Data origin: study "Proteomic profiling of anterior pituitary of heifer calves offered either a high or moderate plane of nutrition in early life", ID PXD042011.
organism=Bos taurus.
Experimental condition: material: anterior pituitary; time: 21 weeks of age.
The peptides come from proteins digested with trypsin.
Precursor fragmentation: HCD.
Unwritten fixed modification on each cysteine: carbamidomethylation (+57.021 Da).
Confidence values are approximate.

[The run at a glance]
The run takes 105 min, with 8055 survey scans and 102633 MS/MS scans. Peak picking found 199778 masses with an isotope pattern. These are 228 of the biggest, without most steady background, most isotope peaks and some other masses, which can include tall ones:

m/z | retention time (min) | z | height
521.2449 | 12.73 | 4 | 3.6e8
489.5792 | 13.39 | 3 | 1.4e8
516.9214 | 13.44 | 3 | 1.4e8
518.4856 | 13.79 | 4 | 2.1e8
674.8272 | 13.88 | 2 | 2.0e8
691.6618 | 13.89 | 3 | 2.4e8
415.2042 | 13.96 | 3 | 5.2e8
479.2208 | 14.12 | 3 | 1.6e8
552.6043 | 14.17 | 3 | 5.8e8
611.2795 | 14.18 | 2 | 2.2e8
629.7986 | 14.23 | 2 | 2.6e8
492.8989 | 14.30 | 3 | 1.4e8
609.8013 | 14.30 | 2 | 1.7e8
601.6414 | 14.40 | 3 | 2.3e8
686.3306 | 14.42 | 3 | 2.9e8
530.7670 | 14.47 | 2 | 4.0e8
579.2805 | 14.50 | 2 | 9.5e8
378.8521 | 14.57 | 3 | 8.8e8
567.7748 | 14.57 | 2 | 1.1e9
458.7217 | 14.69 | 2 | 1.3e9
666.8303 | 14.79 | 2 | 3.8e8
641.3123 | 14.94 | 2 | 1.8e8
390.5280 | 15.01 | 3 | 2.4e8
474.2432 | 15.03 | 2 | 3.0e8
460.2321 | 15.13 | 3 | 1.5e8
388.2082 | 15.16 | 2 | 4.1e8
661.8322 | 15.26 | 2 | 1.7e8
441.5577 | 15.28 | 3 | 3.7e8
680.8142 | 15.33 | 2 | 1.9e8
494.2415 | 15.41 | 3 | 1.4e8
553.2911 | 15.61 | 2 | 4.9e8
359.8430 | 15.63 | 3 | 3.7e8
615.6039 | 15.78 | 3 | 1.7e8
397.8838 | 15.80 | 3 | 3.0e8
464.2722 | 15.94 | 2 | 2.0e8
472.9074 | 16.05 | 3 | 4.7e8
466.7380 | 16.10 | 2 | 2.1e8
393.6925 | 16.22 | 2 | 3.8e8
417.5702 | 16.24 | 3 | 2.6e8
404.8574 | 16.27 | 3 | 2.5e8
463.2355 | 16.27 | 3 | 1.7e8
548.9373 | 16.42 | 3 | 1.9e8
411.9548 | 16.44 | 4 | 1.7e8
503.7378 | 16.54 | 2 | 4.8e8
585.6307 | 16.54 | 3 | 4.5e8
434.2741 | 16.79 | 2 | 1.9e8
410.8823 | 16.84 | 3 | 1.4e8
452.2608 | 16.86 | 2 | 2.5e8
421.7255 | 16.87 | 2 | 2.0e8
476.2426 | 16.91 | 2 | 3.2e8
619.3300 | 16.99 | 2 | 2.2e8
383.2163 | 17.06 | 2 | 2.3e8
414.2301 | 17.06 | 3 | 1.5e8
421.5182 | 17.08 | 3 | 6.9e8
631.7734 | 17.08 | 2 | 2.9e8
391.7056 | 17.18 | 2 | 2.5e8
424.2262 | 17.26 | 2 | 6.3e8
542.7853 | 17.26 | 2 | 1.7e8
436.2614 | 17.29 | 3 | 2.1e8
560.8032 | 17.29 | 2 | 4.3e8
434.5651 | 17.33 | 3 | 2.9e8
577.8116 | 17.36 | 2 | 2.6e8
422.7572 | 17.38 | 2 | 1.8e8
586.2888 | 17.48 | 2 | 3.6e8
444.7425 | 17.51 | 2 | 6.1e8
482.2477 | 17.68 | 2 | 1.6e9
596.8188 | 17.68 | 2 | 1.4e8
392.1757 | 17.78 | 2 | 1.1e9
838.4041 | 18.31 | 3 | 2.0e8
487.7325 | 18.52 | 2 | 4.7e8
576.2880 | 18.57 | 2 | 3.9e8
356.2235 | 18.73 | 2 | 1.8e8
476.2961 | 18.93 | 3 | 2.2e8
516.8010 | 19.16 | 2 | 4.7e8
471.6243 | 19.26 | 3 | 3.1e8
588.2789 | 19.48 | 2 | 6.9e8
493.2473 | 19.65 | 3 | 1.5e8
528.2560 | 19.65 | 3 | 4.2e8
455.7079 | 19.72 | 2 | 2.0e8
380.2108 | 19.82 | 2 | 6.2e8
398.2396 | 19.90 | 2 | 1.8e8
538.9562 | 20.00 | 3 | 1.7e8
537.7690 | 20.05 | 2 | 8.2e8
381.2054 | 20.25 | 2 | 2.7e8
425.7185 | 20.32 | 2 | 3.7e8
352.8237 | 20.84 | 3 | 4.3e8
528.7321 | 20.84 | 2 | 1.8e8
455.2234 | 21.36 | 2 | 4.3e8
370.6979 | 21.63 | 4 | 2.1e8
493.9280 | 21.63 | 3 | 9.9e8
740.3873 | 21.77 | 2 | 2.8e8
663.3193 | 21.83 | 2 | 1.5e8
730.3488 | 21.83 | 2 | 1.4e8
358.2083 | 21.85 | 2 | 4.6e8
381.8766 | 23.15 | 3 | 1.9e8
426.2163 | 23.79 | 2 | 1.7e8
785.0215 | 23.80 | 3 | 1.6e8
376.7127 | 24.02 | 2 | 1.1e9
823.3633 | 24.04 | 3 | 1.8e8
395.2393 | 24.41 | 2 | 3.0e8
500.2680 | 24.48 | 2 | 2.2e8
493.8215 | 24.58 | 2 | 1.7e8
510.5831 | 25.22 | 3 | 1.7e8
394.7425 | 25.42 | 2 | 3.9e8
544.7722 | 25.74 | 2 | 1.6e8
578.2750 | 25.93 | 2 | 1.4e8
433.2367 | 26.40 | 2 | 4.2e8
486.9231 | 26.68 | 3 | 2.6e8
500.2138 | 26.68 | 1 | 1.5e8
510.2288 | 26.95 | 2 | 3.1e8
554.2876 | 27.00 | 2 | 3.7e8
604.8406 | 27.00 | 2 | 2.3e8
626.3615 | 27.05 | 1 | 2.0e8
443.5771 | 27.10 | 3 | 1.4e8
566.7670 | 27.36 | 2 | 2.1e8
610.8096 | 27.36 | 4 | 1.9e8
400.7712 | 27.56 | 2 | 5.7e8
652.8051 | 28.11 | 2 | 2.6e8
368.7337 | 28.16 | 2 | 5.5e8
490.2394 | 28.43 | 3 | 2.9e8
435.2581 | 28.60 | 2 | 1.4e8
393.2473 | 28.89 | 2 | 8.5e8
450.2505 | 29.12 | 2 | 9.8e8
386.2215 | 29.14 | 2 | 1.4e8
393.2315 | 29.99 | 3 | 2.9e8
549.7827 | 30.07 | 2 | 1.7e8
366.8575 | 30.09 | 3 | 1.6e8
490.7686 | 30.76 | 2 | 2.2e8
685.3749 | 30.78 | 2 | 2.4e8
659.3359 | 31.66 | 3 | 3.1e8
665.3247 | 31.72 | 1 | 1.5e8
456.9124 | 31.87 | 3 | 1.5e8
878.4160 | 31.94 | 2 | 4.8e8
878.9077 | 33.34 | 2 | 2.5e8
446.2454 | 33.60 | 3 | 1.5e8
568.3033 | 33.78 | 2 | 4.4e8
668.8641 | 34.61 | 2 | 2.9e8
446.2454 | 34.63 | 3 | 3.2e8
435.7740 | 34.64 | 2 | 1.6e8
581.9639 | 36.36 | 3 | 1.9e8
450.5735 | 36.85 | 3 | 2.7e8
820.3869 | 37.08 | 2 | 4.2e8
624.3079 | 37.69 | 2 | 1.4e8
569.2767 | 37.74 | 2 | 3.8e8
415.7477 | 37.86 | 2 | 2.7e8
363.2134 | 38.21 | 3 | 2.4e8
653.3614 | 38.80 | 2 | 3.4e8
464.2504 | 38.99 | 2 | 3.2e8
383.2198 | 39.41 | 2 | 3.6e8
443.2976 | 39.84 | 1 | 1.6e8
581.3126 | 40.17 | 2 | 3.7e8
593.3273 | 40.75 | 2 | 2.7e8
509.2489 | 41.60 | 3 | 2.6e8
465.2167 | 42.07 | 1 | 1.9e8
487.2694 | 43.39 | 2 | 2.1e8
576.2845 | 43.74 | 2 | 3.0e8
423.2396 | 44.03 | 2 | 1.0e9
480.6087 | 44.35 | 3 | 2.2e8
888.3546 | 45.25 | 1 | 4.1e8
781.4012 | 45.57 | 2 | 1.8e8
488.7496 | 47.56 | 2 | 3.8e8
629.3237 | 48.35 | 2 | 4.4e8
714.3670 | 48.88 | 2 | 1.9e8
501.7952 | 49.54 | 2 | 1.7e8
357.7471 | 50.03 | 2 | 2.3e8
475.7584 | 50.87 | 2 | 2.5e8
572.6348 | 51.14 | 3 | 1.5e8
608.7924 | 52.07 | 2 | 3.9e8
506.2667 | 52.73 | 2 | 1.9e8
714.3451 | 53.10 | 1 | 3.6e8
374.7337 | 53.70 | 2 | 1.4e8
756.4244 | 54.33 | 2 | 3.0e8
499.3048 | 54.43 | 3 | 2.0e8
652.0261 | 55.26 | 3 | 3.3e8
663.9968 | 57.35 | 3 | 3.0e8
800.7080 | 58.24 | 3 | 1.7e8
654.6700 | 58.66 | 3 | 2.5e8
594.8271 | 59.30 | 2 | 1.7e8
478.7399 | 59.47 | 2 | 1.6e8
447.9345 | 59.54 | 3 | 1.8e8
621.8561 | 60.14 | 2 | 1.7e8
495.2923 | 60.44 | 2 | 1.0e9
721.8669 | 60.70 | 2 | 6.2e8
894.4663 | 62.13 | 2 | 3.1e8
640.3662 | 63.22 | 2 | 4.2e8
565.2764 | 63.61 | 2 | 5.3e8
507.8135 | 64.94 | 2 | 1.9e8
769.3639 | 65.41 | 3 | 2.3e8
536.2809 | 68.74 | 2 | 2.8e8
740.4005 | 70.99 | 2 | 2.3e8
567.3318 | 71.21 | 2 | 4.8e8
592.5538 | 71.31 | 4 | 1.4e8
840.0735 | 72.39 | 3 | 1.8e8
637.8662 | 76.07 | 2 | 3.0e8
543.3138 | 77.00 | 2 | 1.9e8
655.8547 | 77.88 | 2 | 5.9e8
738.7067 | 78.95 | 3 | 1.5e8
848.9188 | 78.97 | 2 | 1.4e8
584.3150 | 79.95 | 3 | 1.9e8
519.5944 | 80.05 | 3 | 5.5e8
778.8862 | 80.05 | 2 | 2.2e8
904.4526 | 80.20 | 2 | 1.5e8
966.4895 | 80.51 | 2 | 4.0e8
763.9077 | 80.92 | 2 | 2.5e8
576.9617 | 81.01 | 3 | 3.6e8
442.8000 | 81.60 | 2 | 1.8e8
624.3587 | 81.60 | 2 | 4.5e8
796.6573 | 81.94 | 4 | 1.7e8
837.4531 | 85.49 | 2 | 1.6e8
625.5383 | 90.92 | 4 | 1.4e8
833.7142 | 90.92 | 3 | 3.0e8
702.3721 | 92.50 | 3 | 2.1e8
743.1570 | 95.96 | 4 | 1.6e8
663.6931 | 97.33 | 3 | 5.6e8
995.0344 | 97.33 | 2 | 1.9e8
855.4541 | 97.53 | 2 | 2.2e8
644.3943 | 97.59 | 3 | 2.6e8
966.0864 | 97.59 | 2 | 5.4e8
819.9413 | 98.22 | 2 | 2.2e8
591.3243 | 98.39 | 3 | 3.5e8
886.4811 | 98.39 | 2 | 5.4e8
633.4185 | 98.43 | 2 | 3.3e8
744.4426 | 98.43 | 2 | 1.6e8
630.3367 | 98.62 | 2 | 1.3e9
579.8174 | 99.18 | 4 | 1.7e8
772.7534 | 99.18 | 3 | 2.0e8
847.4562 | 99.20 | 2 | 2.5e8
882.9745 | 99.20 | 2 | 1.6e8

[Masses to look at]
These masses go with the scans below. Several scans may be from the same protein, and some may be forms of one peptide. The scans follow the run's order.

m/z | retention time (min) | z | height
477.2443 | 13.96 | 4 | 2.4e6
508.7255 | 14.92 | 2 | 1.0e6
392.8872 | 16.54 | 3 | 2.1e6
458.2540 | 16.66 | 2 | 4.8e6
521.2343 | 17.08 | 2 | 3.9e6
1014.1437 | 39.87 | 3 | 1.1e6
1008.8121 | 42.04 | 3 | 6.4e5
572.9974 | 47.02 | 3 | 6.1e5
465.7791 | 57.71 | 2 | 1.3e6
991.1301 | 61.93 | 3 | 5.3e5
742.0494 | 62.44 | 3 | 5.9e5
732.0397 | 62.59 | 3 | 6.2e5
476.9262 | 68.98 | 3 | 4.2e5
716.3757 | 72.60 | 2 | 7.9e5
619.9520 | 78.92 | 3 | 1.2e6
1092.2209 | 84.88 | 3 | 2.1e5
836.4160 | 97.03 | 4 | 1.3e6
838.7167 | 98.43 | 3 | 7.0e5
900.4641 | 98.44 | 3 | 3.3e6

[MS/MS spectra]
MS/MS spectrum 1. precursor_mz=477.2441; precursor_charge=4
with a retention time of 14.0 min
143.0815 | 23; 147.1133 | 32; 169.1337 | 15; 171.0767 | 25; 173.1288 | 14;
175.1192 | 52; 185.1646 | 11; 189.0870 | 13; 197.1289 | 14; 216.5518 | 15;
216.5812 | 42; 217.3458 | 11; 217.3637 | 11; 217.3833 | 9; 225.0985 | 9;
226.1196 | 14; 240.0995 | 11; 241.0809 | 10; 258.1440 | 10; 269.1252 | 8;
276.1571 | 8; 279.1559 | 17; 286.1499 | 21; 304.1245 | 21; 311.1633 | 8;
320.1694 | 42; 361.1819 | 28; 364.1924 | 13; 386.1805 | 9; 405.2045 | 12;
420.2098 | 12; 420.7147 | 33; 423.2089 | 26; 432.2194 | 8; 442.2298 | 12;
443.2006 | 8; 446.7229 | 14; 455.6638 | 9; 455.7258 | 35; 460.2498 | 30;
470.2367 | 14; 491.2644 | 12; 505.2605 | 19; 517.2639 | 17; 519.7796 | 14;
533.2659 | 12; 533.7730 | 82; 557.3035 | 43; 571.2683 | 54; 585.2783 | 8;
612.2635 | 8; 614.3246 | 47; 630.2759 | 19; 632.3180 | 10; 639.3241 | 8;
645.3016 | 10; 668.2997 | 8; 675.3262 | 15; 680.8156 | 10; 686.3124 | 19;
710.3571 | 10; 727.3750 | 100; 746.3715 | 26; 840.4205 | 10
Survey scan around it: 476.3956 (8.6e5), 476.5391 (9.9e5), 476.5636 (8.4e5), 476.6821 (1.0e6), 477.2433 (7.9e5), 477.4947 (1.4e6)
Assignment: RGPRGDP[+15.9949]GTVGP[+15.9949]P[+15.9949]GPVGER (confidence 0.75)
Source protein: Collagen type V alpha 2 chain (COL5A2, F1N2Y2), if the peptide is right
Assignments:
175.1192	y(1) +R
361.1819	y(3) +GE
460.2498	y(4) +V
557.3035	y(5) +P
279.1559	y(5)++
614.3246	y(6) +G
727.3750	y(7) +P[+15.9949]
364.1924	y(7)++
840.4205	y(8) +P[+15.9949]
420.7147	y(8)++
639.3241	b(6)
320.1694	b(6)++
405.2045	b(8)++ +P[+15.9949]G
455.7258	b(9)++ +T
505.2605	b(10)++ +V
533.7730	b(11)++ +G
675.3262	b(14)++ +P[+15.9949]P[+15.9949]G
286.1499	y(2)-H2O
710.3571	y(7)-NH3
311.1633	b(6)-H2O++
446.7229	b(9)-H2O++
143.0815	internal P[+15.9949]G-CO
169.1337	internal PV-CO
171.0767	internal P[+15.9949]G
197.1289	internal PV
258.1440	internal GTV

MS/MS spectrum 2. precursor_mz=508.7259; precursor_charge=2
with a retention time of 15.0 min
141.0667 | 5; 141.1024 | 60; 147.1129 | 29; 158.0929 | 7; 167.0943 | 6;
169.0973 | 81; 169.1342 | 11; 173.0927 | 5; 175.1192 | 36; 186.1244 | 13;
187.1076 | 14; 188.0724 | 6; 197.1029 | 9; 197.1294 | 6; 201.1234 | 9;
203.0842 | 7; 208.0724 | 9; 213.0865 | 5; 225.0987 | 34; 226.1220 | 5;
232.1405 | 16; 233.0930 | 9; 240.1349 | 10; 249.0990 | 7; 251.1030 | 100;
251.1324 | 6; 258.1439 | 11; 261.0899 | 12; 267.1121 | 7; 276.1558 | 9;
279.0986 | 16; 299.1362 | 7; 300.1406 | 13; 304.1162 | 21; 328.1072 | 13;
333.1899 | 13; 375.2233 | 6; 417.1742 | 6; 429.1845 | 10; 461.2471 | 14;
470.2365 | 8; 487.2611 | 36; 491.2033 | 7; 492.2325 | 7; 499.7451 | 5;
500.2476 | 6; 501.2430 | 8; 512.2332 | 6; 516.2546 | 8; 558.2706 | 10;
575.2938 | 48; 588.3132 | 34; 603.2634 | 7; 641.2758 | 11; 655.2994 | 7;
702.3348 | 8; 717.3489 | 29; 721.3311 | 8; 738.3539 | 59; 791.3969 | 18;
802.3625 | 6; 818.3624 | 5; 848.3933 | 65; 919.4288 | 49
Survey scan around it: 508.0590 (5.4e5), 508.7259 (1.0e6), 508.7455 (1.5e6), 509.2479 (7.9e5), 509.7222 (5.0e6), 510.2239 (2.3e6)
Assignment: DYYNQTGR (confidence 0.99)
Source protein: Actin-related protein 10 (ACTR10, Q3ZBD2)
Assignments:
175.1192	y(1) +R
232.1405	y(2) +G
333.1899	y(3) +T
461.2471	y(4) +Q
575.2938	y(5) +N
738.3539	y(6) +Y
279.0986	b(2) +DY
158.0929	y(1)-NH3
721.3311	y(6)-NH3
261.0899	b(2)-H2O
251.1030	a(2)

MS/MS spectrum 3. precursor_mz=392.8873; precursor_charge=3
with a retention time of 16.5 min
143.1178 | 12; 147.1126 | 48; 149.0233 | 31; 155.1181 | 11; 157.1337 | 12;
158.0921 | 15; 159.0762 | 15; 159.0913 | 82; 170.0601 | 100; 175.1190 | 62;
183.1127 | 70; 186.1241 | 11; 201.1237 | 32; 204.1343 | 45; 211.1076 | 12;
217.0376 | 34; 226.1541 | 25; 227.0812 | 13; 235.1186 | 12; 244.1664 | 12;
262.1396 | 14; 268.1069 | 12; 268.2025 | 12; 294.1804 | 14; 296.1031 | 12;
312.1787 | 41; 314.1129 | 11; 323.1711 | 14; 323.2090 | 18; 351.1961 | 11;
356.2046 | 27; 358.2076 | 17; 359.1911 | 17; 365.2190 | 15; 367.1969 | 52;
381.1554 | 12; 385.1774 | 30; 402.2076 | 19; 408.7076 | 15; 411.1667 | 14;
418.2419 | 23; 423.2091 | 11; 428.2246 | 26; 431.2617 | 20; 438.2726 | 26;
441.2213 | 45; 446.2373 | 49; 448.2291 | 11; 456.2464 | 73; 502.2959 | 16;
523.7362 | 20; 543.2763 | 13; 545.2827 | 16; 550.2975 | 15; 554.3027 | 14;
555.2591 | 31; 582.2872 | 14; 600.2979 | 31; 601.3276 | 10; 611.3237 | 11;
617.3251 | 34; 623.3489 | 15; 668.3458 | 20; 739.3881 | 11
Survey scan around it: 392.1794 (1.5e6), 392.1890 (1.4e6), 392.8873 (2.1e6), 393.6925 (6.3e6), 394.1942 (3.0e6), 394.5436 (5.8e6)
Assignment: no reliable match

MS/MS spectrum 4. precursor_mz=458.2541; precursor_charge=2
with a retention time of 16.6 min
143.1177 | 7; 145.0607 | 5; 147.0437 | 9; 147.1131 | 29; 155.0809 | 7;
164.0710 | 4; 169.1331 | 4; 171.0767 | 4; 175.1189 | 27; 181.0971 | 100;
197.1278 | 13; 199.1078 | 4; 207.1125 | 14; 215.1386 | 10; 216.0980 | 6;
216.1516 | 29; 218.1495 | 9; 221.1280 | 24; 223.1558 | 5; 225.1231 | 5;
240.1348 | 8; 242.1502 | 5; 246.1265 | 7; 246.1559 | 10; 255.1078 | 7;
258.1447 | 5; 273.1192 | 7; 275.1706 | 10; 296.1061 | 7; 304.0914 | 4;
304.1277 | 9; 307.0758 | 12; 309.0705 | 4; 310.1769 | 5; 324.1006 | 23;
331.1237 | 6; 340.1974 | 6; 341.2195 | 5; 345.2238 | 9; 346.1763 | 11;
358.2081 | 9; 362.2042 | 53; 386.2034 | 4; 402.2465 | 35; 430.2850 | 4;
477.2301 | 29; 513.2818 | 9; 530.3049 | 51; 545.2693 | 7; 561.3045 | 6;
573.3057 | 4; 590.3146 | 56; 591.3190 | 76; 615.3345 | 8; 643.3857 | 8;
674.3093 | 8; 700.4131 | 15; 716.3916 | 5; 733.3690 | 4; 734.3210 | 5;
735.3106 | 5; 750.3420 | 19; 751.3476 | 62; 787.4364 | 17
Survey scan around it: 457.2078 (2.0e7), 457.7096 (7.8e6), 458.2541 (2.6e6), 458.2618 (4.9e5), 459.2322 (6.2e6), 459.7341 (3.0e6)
Assignment: GASGIQGVAR (confidence 0.99)
Source protein: Calcyphosin (CAPS, Q0VCC0)
Assignments:
175.1189	y(1) +R
246.1559	y(2) +A
345.2238	y(3) +V
402.2465	y(4) +G
530.3049	y(5) +Q
643.3857	y(6) +I
700.4131	y(7) +G
787.4364	y(8) +S
216.0980	b(3) +GAS
273.1192	b(4) +G
386.2034	b(5) +I
513.2818	y(5)-NH3
255.1078	b(4)-H2O
358.2081	a(5)
240.1348	internal SGI-H2O
258.1447	internal SGI
Likely interfering peptide: YCLDSGAK, charge 2, m/z 457.21; its peaks: y(1) 147.1131, y(2) 218.1495, y(3) 275.1706, b(2) 324.1006, y(4) 362.2042, y(5) 477.2301, y(6) 590.3146, y(7) 750.3420

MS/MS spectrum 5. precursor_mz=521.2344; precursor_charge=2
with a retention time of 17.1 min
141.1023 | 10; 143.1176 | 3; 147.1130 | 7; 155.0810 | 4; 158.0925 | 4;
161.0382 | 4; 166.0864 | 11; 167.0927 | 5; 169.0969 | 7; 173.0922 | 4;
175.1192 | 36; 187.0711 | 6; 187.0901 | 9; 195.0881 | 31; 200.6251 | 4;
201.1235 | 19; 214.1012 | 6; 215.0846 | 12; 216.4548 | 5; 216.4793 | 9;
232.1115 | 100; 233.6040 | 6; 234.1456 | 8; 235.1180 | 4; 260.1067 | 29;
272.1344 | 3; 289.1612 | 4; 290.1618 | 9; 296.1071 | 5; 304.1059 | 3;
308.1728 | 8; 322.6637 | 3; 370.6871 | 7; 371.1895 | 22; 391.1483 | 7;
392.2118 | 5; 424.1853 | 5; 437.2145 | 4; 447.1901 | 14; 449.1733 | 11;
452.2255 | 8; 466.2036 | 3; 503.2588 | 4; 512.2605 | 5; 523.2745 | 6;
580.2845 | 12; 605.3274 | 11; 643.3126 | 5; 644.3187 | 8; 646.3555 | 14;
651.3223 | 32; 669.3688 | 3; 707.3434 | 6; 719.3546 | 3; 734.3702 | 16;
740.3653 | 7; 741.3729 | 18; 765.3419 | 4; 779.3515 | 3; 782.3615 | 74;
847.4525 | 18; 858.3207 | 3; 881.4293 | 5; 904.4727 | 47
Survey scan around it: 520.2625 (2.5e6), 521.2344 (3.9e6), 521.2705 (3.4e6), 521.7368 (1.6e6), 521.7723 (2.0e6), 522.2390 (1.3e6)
Assignment: CVMAQYNR (confidence 0.99)
Source protein: Stress-induced-phosphoprotein 1 (STIP1, Q3ZBZ8)
Assignments:
175.1192	y(1) +R
289.1612	y(2) +N
452.2255	y(3) +Y
580.2845	y(4) +Q
651.3223	y(5) +A
782.3615	y(6) +M
881.4293	y(7) +V
260.1067	b(2) +CV
391.1483	b(3) +M
158.0925	y(1)-NH3
272.1344	y(2)-NH3
765.3419	y(6)-NH3
232.1115	a(2)

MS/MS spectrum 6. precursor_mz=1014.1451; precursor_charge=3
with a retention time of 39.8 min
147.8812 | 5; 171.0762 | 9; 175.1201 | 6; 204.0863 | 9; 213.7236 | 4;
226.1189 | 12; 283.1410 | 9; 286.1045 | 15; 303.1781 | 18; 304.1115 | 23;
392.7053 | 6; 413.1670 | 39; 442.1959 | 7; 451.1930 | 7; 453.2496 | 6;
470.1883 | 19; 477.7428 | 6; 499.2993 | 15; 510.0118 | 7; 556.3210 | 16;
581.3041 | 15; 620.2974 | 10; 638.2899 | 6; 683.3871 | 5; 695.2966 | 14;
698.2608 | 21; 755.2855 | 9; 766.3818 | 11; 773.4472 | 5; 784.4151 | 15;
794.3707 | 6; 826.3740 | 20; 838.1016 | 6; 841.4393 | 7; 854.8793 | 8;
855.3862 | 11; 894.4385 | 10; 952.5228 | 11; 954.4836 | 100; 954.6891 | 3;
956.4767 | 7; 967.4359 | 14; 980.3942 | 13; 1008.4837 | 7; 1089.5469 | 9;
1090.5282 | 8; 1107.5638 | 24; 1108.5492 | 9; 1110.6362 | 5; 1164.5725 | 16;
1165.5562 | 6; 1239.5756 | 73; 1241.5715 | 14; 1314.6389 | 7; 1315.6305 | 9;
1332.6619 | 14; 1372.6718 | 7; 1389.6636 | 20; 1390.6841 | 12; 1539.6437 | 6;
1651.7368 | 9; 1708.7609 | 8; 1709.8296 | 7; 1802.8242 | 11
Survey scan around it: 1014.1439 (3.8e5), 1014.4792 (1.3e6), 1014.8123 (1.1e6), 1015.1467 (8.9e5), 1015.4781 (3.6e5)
Assignment: GPQGLQGQQGGVGPAGP[+15.9949]P[+15.9949]GEP[+15.9949]GDP[+15.9949]GPMGPVGAR (confidence 0.70)
Source protein: Collagen type V alpha 2 chain (COL5A2, F1N2Y2), if the peptide is right
Assignments:
175.1201	y(1) +R
303.1781	y(3) +GA
499.2993	y(5) +PV
556.3210	y(6) +G
784.4151	y(8) +PM
392.7053	y(8)++
841.4393	y(9) +G
954.4836	y(10) +P[+15.9949]
477.7428	y(10)++
1239.5756	y(13) +P[+15.9949]GD
620.2974	y(13)++
1651.7368	y(17)
826.3740	y(17)++
1708.7609	y(18) +G
854.8793	y(18)++
967.4359	y(21)++ +GPA
283.1410	b(3) +GPQ
453.2496	b(5) +GL
581.3041	b(6) +Q
766.3818	b(8) +GQ
894.4385	b(9) +Q
1008.4837	b(11) +GG
1107.5638	b(12) +V
1164.5725	b(13) +G
1332.6619	b(15) +PA
1389.6636	b(16) +G
1089.5469	b(12)-H2O
1090.5282	b(12)-NH3
1314.6389	b(15)-H2O
1315.6305	b(15)-NH3
1372.6718	b(16)-NH3
171.0762	internal GP[+15.9949]
226.1189	internal PQ
286.1045	internal P[+15.9949]GD
413.1670	internal P[+15.9949]P[+15.9949]GE
470.1883	internal P[+15.9949]GEP[+15.9949]G
855.3862	y(18)++ 13C

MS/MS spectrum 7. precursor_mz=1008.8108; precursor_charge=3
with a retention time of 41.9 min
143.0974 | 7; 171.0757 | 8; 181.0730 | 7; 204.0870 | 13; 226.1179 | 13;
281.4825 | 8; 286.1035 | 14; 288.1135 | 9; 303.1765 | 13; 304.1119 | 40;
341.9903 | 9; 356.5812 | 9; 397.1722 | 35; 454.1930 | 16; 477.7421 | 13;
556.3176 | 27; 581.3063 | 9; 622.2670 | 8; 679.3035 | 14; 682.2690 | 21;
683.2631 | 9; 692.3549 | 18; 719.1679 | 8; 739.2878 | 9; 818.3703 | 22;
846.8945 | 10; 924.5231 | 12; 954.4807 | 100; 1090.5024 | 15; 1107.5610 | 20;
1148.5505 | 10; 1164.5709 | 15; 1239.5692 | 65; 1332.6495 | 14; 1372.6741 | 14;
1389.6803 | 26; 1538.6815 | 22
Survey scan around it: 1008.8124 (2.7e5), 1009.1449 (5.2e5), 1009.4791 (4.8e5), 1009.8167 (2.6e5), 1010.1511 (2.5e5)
Assignment: GPQGLQGQQGGVGPAGPP[+15.9949]GEP[+15.9949]GDP[+15.9949]GPMGPVGAR (confidence 0.35)
Source protein: Collagen type V alpha 2 chain (COL5A2, F1N2Y2), if the peptide is right
Assignments:
303.1765	y(3) +GAR
556.3176	y(6) +GPV
954.4807	y(10)
477.7421	y(10)++
1239.5692	y(13) +P[+15.9949]GD
1538.6815	y(16) +P[+15.9949]GE
818.3703	y(17)++ +P
581.3063	b(6)
1164.5709	b(13)
1332.6495	b(15) +PA
1389.6803	b(16) +G
171.0757	internal P[+15.9949]G
226.1179	internal PQ
286.1035	internal P[+15.9949]GD
397.1722	internal PP[+15.9949]GE

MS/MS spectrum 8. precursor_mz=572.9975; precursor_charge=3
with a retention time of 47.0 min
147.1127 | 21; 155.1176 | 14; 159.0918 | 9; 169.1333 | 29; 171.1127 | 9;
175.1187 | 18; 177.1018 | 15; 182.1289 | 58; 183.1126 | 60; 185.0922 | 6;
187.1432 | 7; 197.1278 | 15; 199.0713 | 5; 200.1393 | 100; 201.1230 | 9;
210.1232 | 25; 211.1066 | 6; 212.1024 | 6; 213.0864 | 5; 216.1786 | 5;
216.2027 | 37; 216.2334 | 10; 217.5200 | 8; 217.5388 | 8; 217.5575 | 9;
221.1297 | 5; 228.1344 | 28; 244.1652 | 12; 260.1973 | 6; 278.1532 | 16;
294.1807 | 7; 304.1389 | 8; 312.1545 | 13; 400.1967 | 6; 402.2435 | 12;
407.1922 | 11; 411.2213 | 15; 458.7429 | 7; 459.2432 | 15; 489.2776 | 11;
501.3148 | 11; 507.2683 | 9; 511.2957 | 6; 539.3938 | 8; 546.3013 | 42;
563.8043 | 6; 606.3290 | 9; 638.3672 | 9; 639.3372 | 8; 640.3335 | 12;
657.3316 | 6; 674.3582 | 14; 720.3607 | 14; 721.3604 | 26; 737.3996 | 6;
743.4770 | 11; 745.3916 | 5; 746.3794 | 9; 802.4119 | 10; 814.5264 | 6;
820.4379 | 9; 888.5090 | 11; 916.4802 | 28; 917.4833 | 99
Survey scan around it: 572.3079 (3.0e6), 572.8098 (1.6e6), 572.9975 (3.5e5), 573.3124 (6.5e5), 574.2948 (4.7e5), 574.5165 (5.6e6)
Assignment: KLVVVFGATGAQGGSVAR (confidence 0.90)
Source protein: NmrA-like family domain-containing protein 1 (NMRAL1, Q0VCN1)
Assignments:
175.1187	y(1) +R
489.2776	y(5)
546.3013	y(6) +G
674.3582	y(7) +Q
745.3916	y(8) +A
802.4119	y(9) +G
639.3372	y(14)++
539.3938	b(5)
743.4770	b(7) +FG
814.5264	b(8) +A
657.3316	y(7)-NH3
507.2683	y(12)-H2O++

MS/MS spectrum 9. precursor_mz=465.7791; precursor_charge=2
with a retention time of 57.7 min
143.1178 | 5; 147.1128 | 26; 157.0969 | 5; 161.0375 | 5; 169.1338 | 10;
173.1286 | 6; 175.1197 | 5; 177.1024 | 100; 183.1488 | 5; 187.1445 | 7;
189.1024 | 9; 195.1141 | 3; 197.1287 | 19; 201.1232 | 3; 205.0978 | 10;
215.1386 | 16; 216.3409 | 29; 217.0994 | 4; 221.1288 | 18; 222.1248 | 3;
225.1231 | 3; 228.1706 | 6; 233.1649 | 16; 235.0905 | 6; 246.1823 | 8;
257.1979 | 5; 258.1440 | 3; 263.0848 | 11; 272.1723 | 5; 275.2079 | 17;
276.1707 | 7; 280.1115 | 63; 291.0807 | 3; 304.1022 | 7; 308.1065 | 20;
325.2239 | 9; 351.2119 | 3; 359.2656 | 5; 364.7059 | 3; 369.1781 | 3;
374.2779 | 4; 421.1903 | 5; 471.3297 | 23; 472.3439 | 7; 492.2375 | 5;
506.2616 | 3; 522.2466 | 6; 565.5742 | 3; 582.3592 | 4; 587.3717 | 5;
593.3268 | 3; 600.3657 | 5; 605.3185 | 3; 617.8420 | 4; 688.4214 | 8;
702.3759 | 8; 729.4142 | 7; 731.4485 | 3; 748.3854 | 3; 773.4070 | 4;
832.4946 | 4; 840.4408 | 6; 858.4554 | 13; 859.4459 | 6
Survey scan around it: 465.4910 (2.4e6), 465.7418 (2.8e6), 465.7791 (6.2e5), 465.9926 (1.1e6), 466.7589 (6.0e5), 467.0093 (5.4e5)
Assignment: ELTDLLVK (confidence 0.90)
Source protein: sphinganine-1-phosphate aldolase (SGPL1, A0A3Q1LM94)
Assignments:
147.1128	y(1) +K
246.1823	y(2) +V
359.2656	y(3) +L
472.3439	y(4) +L
587.3717	y(5) +D
688.4214	y(6) +T
228.1706	y(2)-H2O
225.1231	b(2)-H2O
215.1386	a(2)

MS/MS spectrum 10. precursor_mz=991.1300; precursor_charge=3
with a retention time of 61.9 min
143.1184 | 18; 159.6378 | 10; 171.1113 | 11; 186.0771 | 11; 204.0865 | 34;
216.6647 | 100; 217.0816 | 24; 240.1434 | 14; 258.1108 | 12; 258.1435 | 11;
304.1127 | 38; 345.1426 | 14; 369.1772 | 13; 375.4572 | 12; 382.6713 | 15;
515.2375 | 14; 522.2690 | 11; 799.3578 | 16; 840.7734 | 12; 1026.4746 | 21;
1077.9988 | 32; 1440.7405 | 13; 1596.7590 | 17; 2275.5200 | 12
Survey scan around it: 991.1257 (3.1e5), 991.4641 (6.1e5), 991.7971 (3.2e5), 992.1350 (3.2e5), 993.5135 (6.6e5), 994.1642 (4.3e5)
Assignment: VASEQSSQPTCTVGVWIDAGSRYESEK (confidence 0.60)
Source protein: Cytochrome b-c1 complex subunit 1, mitochondrial (UQCRC1, P31800), if the peptide is right
Assignments:
1026.4746	y(9)
1596.7590	y(14)
1077.9988	y(19)++
171.1113	b(2) +VA
258.1435	b(3) +S
515.2375	b(5) +EQ
369.1772	b(4)-H2O
799.3578	b(8)-H2O
143.1184	a(2)

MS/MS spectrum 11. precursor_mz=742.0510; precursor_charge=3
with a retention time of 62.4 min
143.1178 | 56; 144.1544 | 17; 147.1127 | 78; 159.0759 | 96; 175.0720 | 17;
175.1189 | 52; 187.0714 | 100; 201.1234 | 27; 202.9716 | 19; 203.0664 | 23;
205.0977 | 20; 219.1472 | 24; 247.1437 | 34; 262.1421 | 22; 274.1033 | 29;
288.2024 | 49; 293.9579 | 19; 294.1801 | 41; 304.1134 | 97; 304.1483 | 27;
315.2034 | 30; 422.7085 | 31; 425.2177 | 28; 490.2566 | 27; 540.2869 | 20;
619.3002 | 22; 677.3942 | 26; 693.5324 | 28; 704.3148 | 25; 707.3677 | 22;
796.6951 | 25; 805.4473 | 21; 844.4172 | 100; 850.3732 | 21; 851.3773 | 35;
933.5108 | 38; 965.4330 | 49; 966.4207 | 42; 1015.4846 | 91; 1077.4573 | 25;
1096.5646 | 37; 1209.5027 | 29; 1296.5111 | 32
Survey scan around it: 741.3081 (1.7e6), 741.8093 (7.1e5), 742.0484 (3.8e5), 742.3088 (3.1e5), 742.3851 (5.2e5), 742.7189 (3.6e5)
Assignment: ILHAELQQYLGNPQESLDR (confidence 0.99)
Source protein: Trafficking protein particle complex subunit 12 (TRAPPC12, A6QLC8)
Assignments:
175.1189	y(1) +R
490.2566	y(4) +SLD
619.3002	y(5) +E
844.4172	y(7) +PQ
422.7085	y(7)++
1015.4846	y(9) +GN
677.3942	b(6)
805.4473	b(7) +Q
933.5108	b(8) +Q
1096.5646	b(9) +Y
540.2869	b(9)-NH3++

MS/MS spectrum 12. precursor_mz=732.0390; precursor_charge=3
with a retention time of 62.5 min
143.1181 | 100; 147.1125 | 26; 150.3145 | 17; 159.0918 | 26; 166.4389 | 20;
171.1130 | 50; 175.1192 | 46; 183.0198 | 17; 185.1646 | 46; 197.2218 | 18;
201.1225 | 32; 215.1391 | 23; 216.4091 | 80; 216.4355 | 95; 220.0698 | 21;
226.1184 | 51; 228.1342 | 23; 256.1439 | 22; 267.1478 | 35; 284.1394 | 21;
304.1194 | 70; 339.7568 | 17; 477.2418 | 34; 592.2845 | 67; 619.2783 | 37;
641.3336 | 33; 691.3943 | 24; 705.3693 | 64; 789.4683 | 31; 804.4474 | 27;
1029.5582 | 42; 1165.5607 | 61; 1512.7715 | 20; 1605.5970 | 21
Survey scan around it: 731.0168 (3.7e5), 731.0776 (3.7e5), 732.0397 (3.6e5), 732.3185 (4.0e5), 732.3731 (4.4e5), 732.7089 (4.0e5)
Assignment: AVVQFHPEQEPQVLSCIGR (confidence 0.90)
Source protein: Trafficking protein particle complex subunit 12 (TRAPPC12, A6QLC8)
Assignments:
175.1192	y(1) +R
592.2845	y(5)
705.3693	y(6) +L
804.4474	y(7) +V
1029.5582	y(9) +PQ
1512.7715	y(13)
171.1130	b(2) +AV
1165.5607	b(10)
143.1181	a(2)

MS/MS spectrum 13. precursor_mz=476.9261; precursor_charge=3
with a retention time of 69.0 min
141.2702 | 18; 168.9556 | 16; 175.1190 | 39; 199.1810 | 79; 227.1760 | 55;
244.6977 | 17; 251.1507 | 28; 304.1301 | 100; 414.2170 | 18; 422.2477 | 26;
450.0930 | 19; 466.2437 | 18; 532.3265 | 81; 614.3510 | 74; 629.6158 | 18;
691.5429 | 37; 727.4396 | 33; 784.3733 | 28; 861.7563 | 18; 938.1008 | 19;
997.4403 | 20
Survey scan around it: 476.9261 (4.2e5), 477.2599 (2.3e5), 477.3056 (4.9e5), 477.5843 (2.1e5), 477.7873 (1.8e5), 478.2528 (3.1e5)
Assignment: LHYSPGELPFLR (confidence 0.90)
Source protein: DENN domain containing 4C (DENND4C, F1N032)
Assignments:
175.1190	y(1) +R
532.3265	y(4) +PFL
251.1507	b(2) +LH
414.2170	b(3) +Y
784.3733	b(7)

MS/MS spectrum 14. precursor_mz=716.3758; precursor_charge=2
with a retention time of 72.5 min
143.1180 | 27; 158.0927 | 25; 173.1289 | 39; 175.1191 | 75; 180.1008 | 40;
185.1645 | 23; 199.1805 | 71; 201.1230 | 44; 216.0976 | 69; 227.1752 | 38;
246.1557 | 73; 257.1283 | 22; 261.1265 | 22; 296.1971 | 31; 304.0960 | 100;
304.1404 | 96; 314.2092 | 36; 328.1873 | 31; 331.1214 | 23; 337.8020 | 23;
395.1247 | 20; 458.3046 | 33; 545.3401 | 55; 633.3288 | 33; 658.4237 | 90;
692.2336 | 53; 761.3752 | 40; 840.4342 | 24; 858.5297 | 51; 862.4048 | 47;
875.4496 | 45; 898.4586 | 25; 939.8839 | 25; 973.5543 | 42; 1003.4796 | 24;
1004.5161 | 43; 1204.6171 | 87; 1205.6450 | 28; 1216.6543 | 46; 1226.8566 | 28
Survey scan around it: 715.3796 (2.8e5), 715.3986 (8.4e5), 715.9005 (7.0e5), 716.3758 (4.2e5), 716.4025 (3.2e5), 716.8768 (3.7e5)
Assignment: TNDQDSLISGILR (confidence 0.99)
Source protein: TBC1 domain family member 15 (TBC1D15, A0A3Q1MTW0)
Assignments:
175.1191	y(1) +R
458.3046	y(4) +GIL
545.3401	y(5) +S
658.4237	y(6) +I
858.5297	y(8) +SL
973.5543	y(9) +D
1216.6543	y(11) +DQ
216.0976	b(2) +TN
331.1214	b(3) +D
158.0927	y(1)-NH3
296.1971	internal SLI-H2O
314.2092	internal SLI

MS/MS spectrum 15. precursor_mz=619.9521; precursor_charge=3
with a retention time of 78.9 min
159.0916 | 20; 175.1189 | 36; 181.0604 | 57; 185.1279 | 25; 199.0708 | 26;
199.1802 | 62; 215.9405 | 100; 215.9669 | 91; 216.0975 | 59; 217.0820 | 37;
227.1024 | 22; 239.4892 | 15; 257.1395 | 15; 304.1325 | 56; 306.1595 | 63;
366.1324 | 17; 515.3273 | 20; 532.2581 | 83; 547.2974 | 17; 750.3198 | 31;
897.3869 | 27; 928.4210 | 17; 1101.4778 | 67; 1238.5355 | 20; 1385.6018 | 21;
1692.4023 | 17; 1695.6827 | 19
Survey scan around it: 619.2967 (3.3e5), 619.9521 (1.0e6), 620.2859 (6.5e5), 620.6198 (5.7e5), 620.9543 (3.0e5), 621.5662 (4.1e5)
Assignment: SQSAVFHGFFSMPEMR (confidence 0.99)
Source protein: Integrin alpha-3 (ITGA3, F1MMS9)
Assignments:
175.1189	y(1) +R
306.1595	y(2) +M
532.2581	y(4) +PE
750.3198	y(6) +SM
897.3869	y(7) +F
1101.4778	y(9) +GF
1238.5355	y(10) +H
1385.6018	y(11) +F
216.0975	b(2) +SQ
199.0708	b(2)-NH3
227.1024	internal PE

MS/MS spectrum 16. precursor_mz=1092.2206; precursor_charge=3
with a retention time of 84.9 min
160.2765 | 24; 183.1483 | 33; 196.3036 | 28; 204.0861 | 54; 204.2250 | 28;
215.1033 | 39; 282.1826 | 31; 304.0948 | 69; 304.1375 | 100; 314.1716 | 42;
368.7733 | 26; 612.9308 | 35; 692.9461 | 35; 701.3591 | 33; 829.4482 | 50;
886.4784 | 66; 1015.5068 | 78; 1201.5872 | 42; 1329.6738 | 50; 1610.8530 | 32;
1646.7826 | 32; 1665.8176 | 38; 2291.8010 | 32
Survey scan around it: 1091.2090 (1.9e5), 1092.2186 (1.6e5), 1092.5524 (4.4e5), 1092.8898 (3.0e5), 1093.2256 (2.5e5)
Assignment: DVVFNYLHATAFQGTPLAQSVEGPSENVRK (confidence 0.60)
Source protein: Cytochrome b-c1 complex subunit 1, mitochondrial (UQCRC1, P31800), if the peptide is right
Assignments:
829.4482	y(7)
886.4784	y(8) +G
1015.5068	y(9) +E
1329.6738	y(12) +QSV
1610.8530	y(15) +PLA
215.1033	b(2) +DV
314.1716	b(3) +V
1646.7826	b(15)-H2O
282.1826	internal PLA

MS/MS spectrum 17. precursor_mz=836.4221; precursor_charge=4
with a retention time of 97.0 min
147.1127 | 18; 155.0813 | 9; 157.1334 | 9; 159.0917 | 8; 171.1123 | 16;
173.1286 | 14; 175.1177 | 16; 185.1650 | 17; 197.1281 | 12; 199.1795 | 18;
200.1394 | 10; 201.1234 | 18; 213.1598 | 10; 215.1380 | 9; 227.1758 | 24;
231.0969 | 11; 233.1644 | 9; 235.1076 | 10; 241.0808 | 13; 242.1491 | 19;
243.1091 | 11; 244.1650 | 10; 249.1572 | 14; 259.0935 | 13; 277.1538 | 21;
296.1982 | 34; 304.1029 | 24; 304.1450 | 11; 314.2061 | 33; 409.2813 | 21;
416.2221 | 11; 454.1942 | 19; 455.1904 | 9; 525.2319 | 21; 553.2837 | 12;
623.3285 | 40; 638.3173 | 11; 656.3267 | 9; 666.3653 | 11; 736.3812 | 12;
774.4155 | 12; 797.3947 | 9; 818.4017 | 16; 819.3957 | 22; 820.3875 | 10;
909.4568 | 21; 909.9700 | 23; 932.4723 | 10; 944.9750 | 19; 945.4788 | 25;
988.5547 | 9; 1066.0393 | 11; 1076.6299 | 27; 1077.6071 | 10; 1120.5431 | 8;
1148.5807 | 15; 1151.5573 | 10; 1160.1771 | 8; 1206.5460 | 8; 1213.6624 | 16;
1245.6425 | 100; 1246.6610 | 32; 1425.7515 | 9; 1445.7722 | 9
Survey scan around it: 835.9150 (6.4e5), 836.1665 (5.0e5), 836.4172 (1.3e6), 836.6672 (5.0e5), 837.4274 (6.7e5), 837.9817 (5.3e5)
Assignment: EEVGGAIYIFMNQAGTSFPDHPSLLLHGPSR with an M+2 precursor (confidence 0.90)
Source protein: Integrin alpha-3 (ITGA3, F1MMS9)
Assignments:
175.1177	y(1) +R
416.2221	y(4) +GPS
553.2837	y(5) +H
666.3653	y(6) +L
1076.6299	y(10)
1213.6624	y(11) +H
1425.7515	y(13) +PD
909.4568	y(17)++
944.9750	y(18)++ +A
1066.0393	y(20)++ +NQ
259.0935	b(2) +EE
656.3267	b(7)
819.3957	b(8) +Y
932.4723	b(9) +I
241.0808	b(2)-H2O
454.1942	b(5)-H2O
525.2319	b(6)-H2O
638.3173	b(7)-H2O
231.0969	a(2)
242.1491	internal GAI
296.1982	internal SLL-H2O
314.2061	internal SLL
945.4788	y(18)++ 13C

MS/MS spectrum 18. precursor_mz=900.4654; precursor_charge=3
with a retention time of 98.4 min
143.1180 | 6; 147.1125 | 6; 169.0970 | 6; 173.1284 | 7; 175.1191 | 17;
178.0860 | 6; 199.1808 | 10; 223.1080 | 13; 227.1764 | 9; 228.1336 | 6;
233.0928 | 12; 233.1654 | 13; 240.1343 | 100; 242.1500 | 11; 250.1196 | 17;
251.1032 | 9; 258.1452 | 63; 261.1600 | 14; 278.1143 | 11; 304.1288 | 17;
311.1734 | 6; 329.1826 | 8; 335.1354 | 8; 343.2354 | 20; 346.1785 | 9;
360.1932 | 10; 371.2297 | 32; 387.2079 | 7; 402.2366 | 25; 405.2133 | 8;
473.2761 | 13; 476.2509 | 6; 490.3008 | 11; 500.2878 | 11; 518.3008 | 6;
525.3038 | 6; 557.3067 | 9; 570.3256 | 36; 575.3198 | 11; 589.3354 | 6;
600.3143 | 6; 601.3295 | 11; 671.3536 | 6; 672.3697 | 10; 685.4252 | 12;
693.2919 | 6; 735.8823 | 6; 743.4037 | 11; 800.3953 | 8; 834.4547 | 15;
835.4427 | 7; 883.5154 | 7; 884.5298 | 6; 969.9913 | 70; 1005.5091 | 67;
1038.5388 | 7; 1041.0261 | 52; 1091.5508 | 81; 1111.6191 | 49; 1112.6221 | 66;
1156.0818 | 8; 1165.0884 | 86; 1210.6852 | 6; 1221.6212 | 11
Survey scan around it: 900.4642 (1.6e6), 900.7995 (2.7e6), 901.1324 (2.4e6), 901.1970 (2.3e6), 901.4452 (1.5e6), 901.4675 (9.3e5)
Assignment: GSLLFTAAPLEEERFGFPAFSGISR (confidence 0.99)
Source protein: Biliverdin reductase A (BLVRA, A0AAA9T1Q1)
Assignments:
175.1191	y(1) +R
834.4547	y(8)
1038.5388	y(10) +GF
671.3536	y(12)++ +RF
735.8823	y(13)++ +E
800.3953	y(14)++ +E
969.9913	y(17)++ +PLE
1005.5091	y(18)++ +A
1041.0261	y(19)++ +A
1091.5508	y(20)++ +T
1165.0884	y(21)++ +F
1221.6212	y(22)++ +L
258.1452	b(3) +GSL
371.2297	b(4) +L
518.3008	b(5) +F
360.1932	y(7)-H2O++
1156.0818	y(21)-H2O++
240.1343	b(3)-H2O
500.2878	b(5)-H2O
601.3295	b(6)-H2O
672.3697	b(7)-H2O
743.4037	b(8)-H2O
343.2354	a(4)
490.3008	a(5)
169.0970	internal AP
199.1808	internal LL-CO
227.1764	internal LL
233.1654	internal LF-CO
261.1600	internal LF
405.2133	internal FSGI
Likely interfering peptide: GISAFLVPMPTPGLTLGK, charge 2, m/z 900.01; its peaks: y(1) 147.1125, b(4) 329.1826, b(5) 476.2509, b(6) 589.3354, y(7) 685.4252, y(11) 1111.6191, y(12) 1210.6852

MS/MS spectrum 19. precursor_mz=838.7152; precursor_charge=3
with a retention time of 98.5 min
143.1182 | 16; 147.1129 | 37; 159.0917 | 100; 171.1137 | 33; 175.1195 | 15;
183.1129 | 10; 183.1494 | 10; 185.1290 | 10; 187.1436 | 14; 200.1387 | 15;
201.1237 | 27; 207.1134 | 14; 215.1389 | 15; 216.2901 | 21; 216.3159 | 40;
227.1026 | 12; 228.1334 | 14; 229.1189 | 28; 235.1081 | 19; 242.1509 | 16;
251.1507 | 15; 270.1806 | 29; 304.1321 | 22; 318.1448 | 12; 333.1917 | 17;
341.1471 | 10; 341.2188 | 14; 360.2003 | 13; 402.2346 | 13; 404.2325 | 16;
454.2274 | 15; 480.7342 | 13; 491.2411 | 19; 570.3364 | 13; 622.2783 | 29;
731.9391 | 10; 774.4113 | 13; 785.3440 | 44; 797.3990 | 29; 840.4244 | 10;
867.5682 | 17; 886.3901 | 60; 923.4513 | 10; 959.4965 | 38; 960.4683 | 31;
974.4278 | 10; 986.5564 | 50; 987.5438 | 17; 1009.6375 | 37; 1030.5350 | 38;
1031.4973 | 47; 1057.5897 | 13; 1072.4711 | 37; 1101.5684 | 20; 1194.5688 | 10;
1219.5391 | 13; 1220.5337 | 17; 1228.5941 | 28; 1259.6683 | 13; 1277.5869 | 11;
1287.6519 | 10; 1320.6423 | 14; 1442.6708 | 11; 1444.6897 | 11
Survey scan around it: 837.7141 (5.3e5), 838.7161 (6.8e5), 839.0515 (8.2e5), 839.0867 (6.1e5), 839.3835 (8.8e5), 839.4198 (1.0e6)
Assignment: HLYPNTAYAYTFWTYMMNAR (confidence 0.99)
Source protein: DNA repair nuclease/redox regulator APEX1 (APEX1, P23196)
Assignments:
175.1195	y(1) +R
360.2003	y(3) +NA
491.2411	y(4) +M
622.2783	y(5) +M
785.3440	y(6) +Y
886.3901	y(7) +T
1072.4711	y(8) +W
1219.5391	y(9) +F
251.1507	b(2) +HL
797.3990	b(7)
960.4683	b(8) +Y
480.7342	b(8)++
1031.4973	b(9) +A
1194.5688	b(10) +Y
1442.6708	b(12) +TF
1277.5869	b(11)-H2O
159.0917	immonium W
1220.5337	y(9) 13C

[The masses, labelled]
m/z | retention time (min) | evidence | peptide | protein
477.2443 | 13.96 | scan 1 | RGPRGDP[+15.9949]GTVGP[+15.9949]P[+15.9949]GPVGER (uncertain) | COL5A2, if the peptide is right
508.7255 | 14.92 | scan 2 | DYYNQTGR | ACTR10
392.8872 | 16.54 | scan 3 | unknown | -
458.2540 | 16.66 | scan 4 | GASGIQGVAR | CAPS
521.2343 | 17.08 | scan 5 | CVMAQYNR | STIP1
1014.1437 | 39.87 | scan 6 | GPQGLQGQQGGVGPAGP[+15.9949]P[+15.9949]GEP[+15.9949]GDP[+15.9949]GPMGPVGAR (uncertain) | COL5A2, if the peptide is right
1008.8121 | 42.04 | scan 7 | GPQGLQGQQGGVGPAGPP[+15.9949]GEP[+15.9949]GDP[+15.9949]GPMGPVGAR (only a guess) | COL5A2, if the peptide is right
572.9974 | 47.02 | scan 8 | KLVVVFGATGAQGGSVAR | NMRAL1
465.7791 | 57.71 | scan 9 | ELTDLLVK | SGPL1
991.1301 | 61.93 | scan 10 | VASEQSSQPTCTVGVWIDAGSRYESEK (uncertain) | UQCRC1, if the peptide is right
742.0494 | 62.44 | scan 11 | ILHAELQQYLGNPQESLDR | TRAPPC12
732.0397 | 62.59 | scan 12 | AVVQFHPEQEPQVLSCIGR | TRAPPC12
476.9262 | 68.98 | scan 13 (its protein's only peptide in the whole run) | LHYSPGELPFLR | DENND4C (rests on one peptide)
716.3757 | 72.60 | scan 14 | TNDQDSLISGILR | TBC1D15
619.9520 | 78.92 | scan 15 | SQSAVFHGFFSMPEMR | ITGA3
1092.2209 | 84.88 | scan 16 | DVVFNYLHATAFQGTPLAQSVEGPSENVRK (uncertain) | UQCRC1, if the peptide is right
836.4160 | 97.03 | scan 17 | EEVGGAIYIFMNQAGTSFPDHPSLLLHGPSR with an M+2 precursor | ITGA3
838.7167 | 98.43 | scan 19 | HLYPNTAYAYTFWTYMMNAR | APEX1
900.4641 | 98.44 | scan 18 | GSLLFTAAPLEEERFGFPAFSGISR | BLVRA

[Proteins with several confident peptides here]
- Scans 11 and 12: 2 peptides of Trafficking protein particle complex subunit 12 (TRAPPC12, A6QLC8). These scans cover residues 536-554 and 624-642 of its 789 residues.
- Scans 15 and 17: 2 peptides of Integrin alpha-3 (ITGA3, F1MMS9). These scans cover residues 335-365 and 533-548 of its 1050 residues.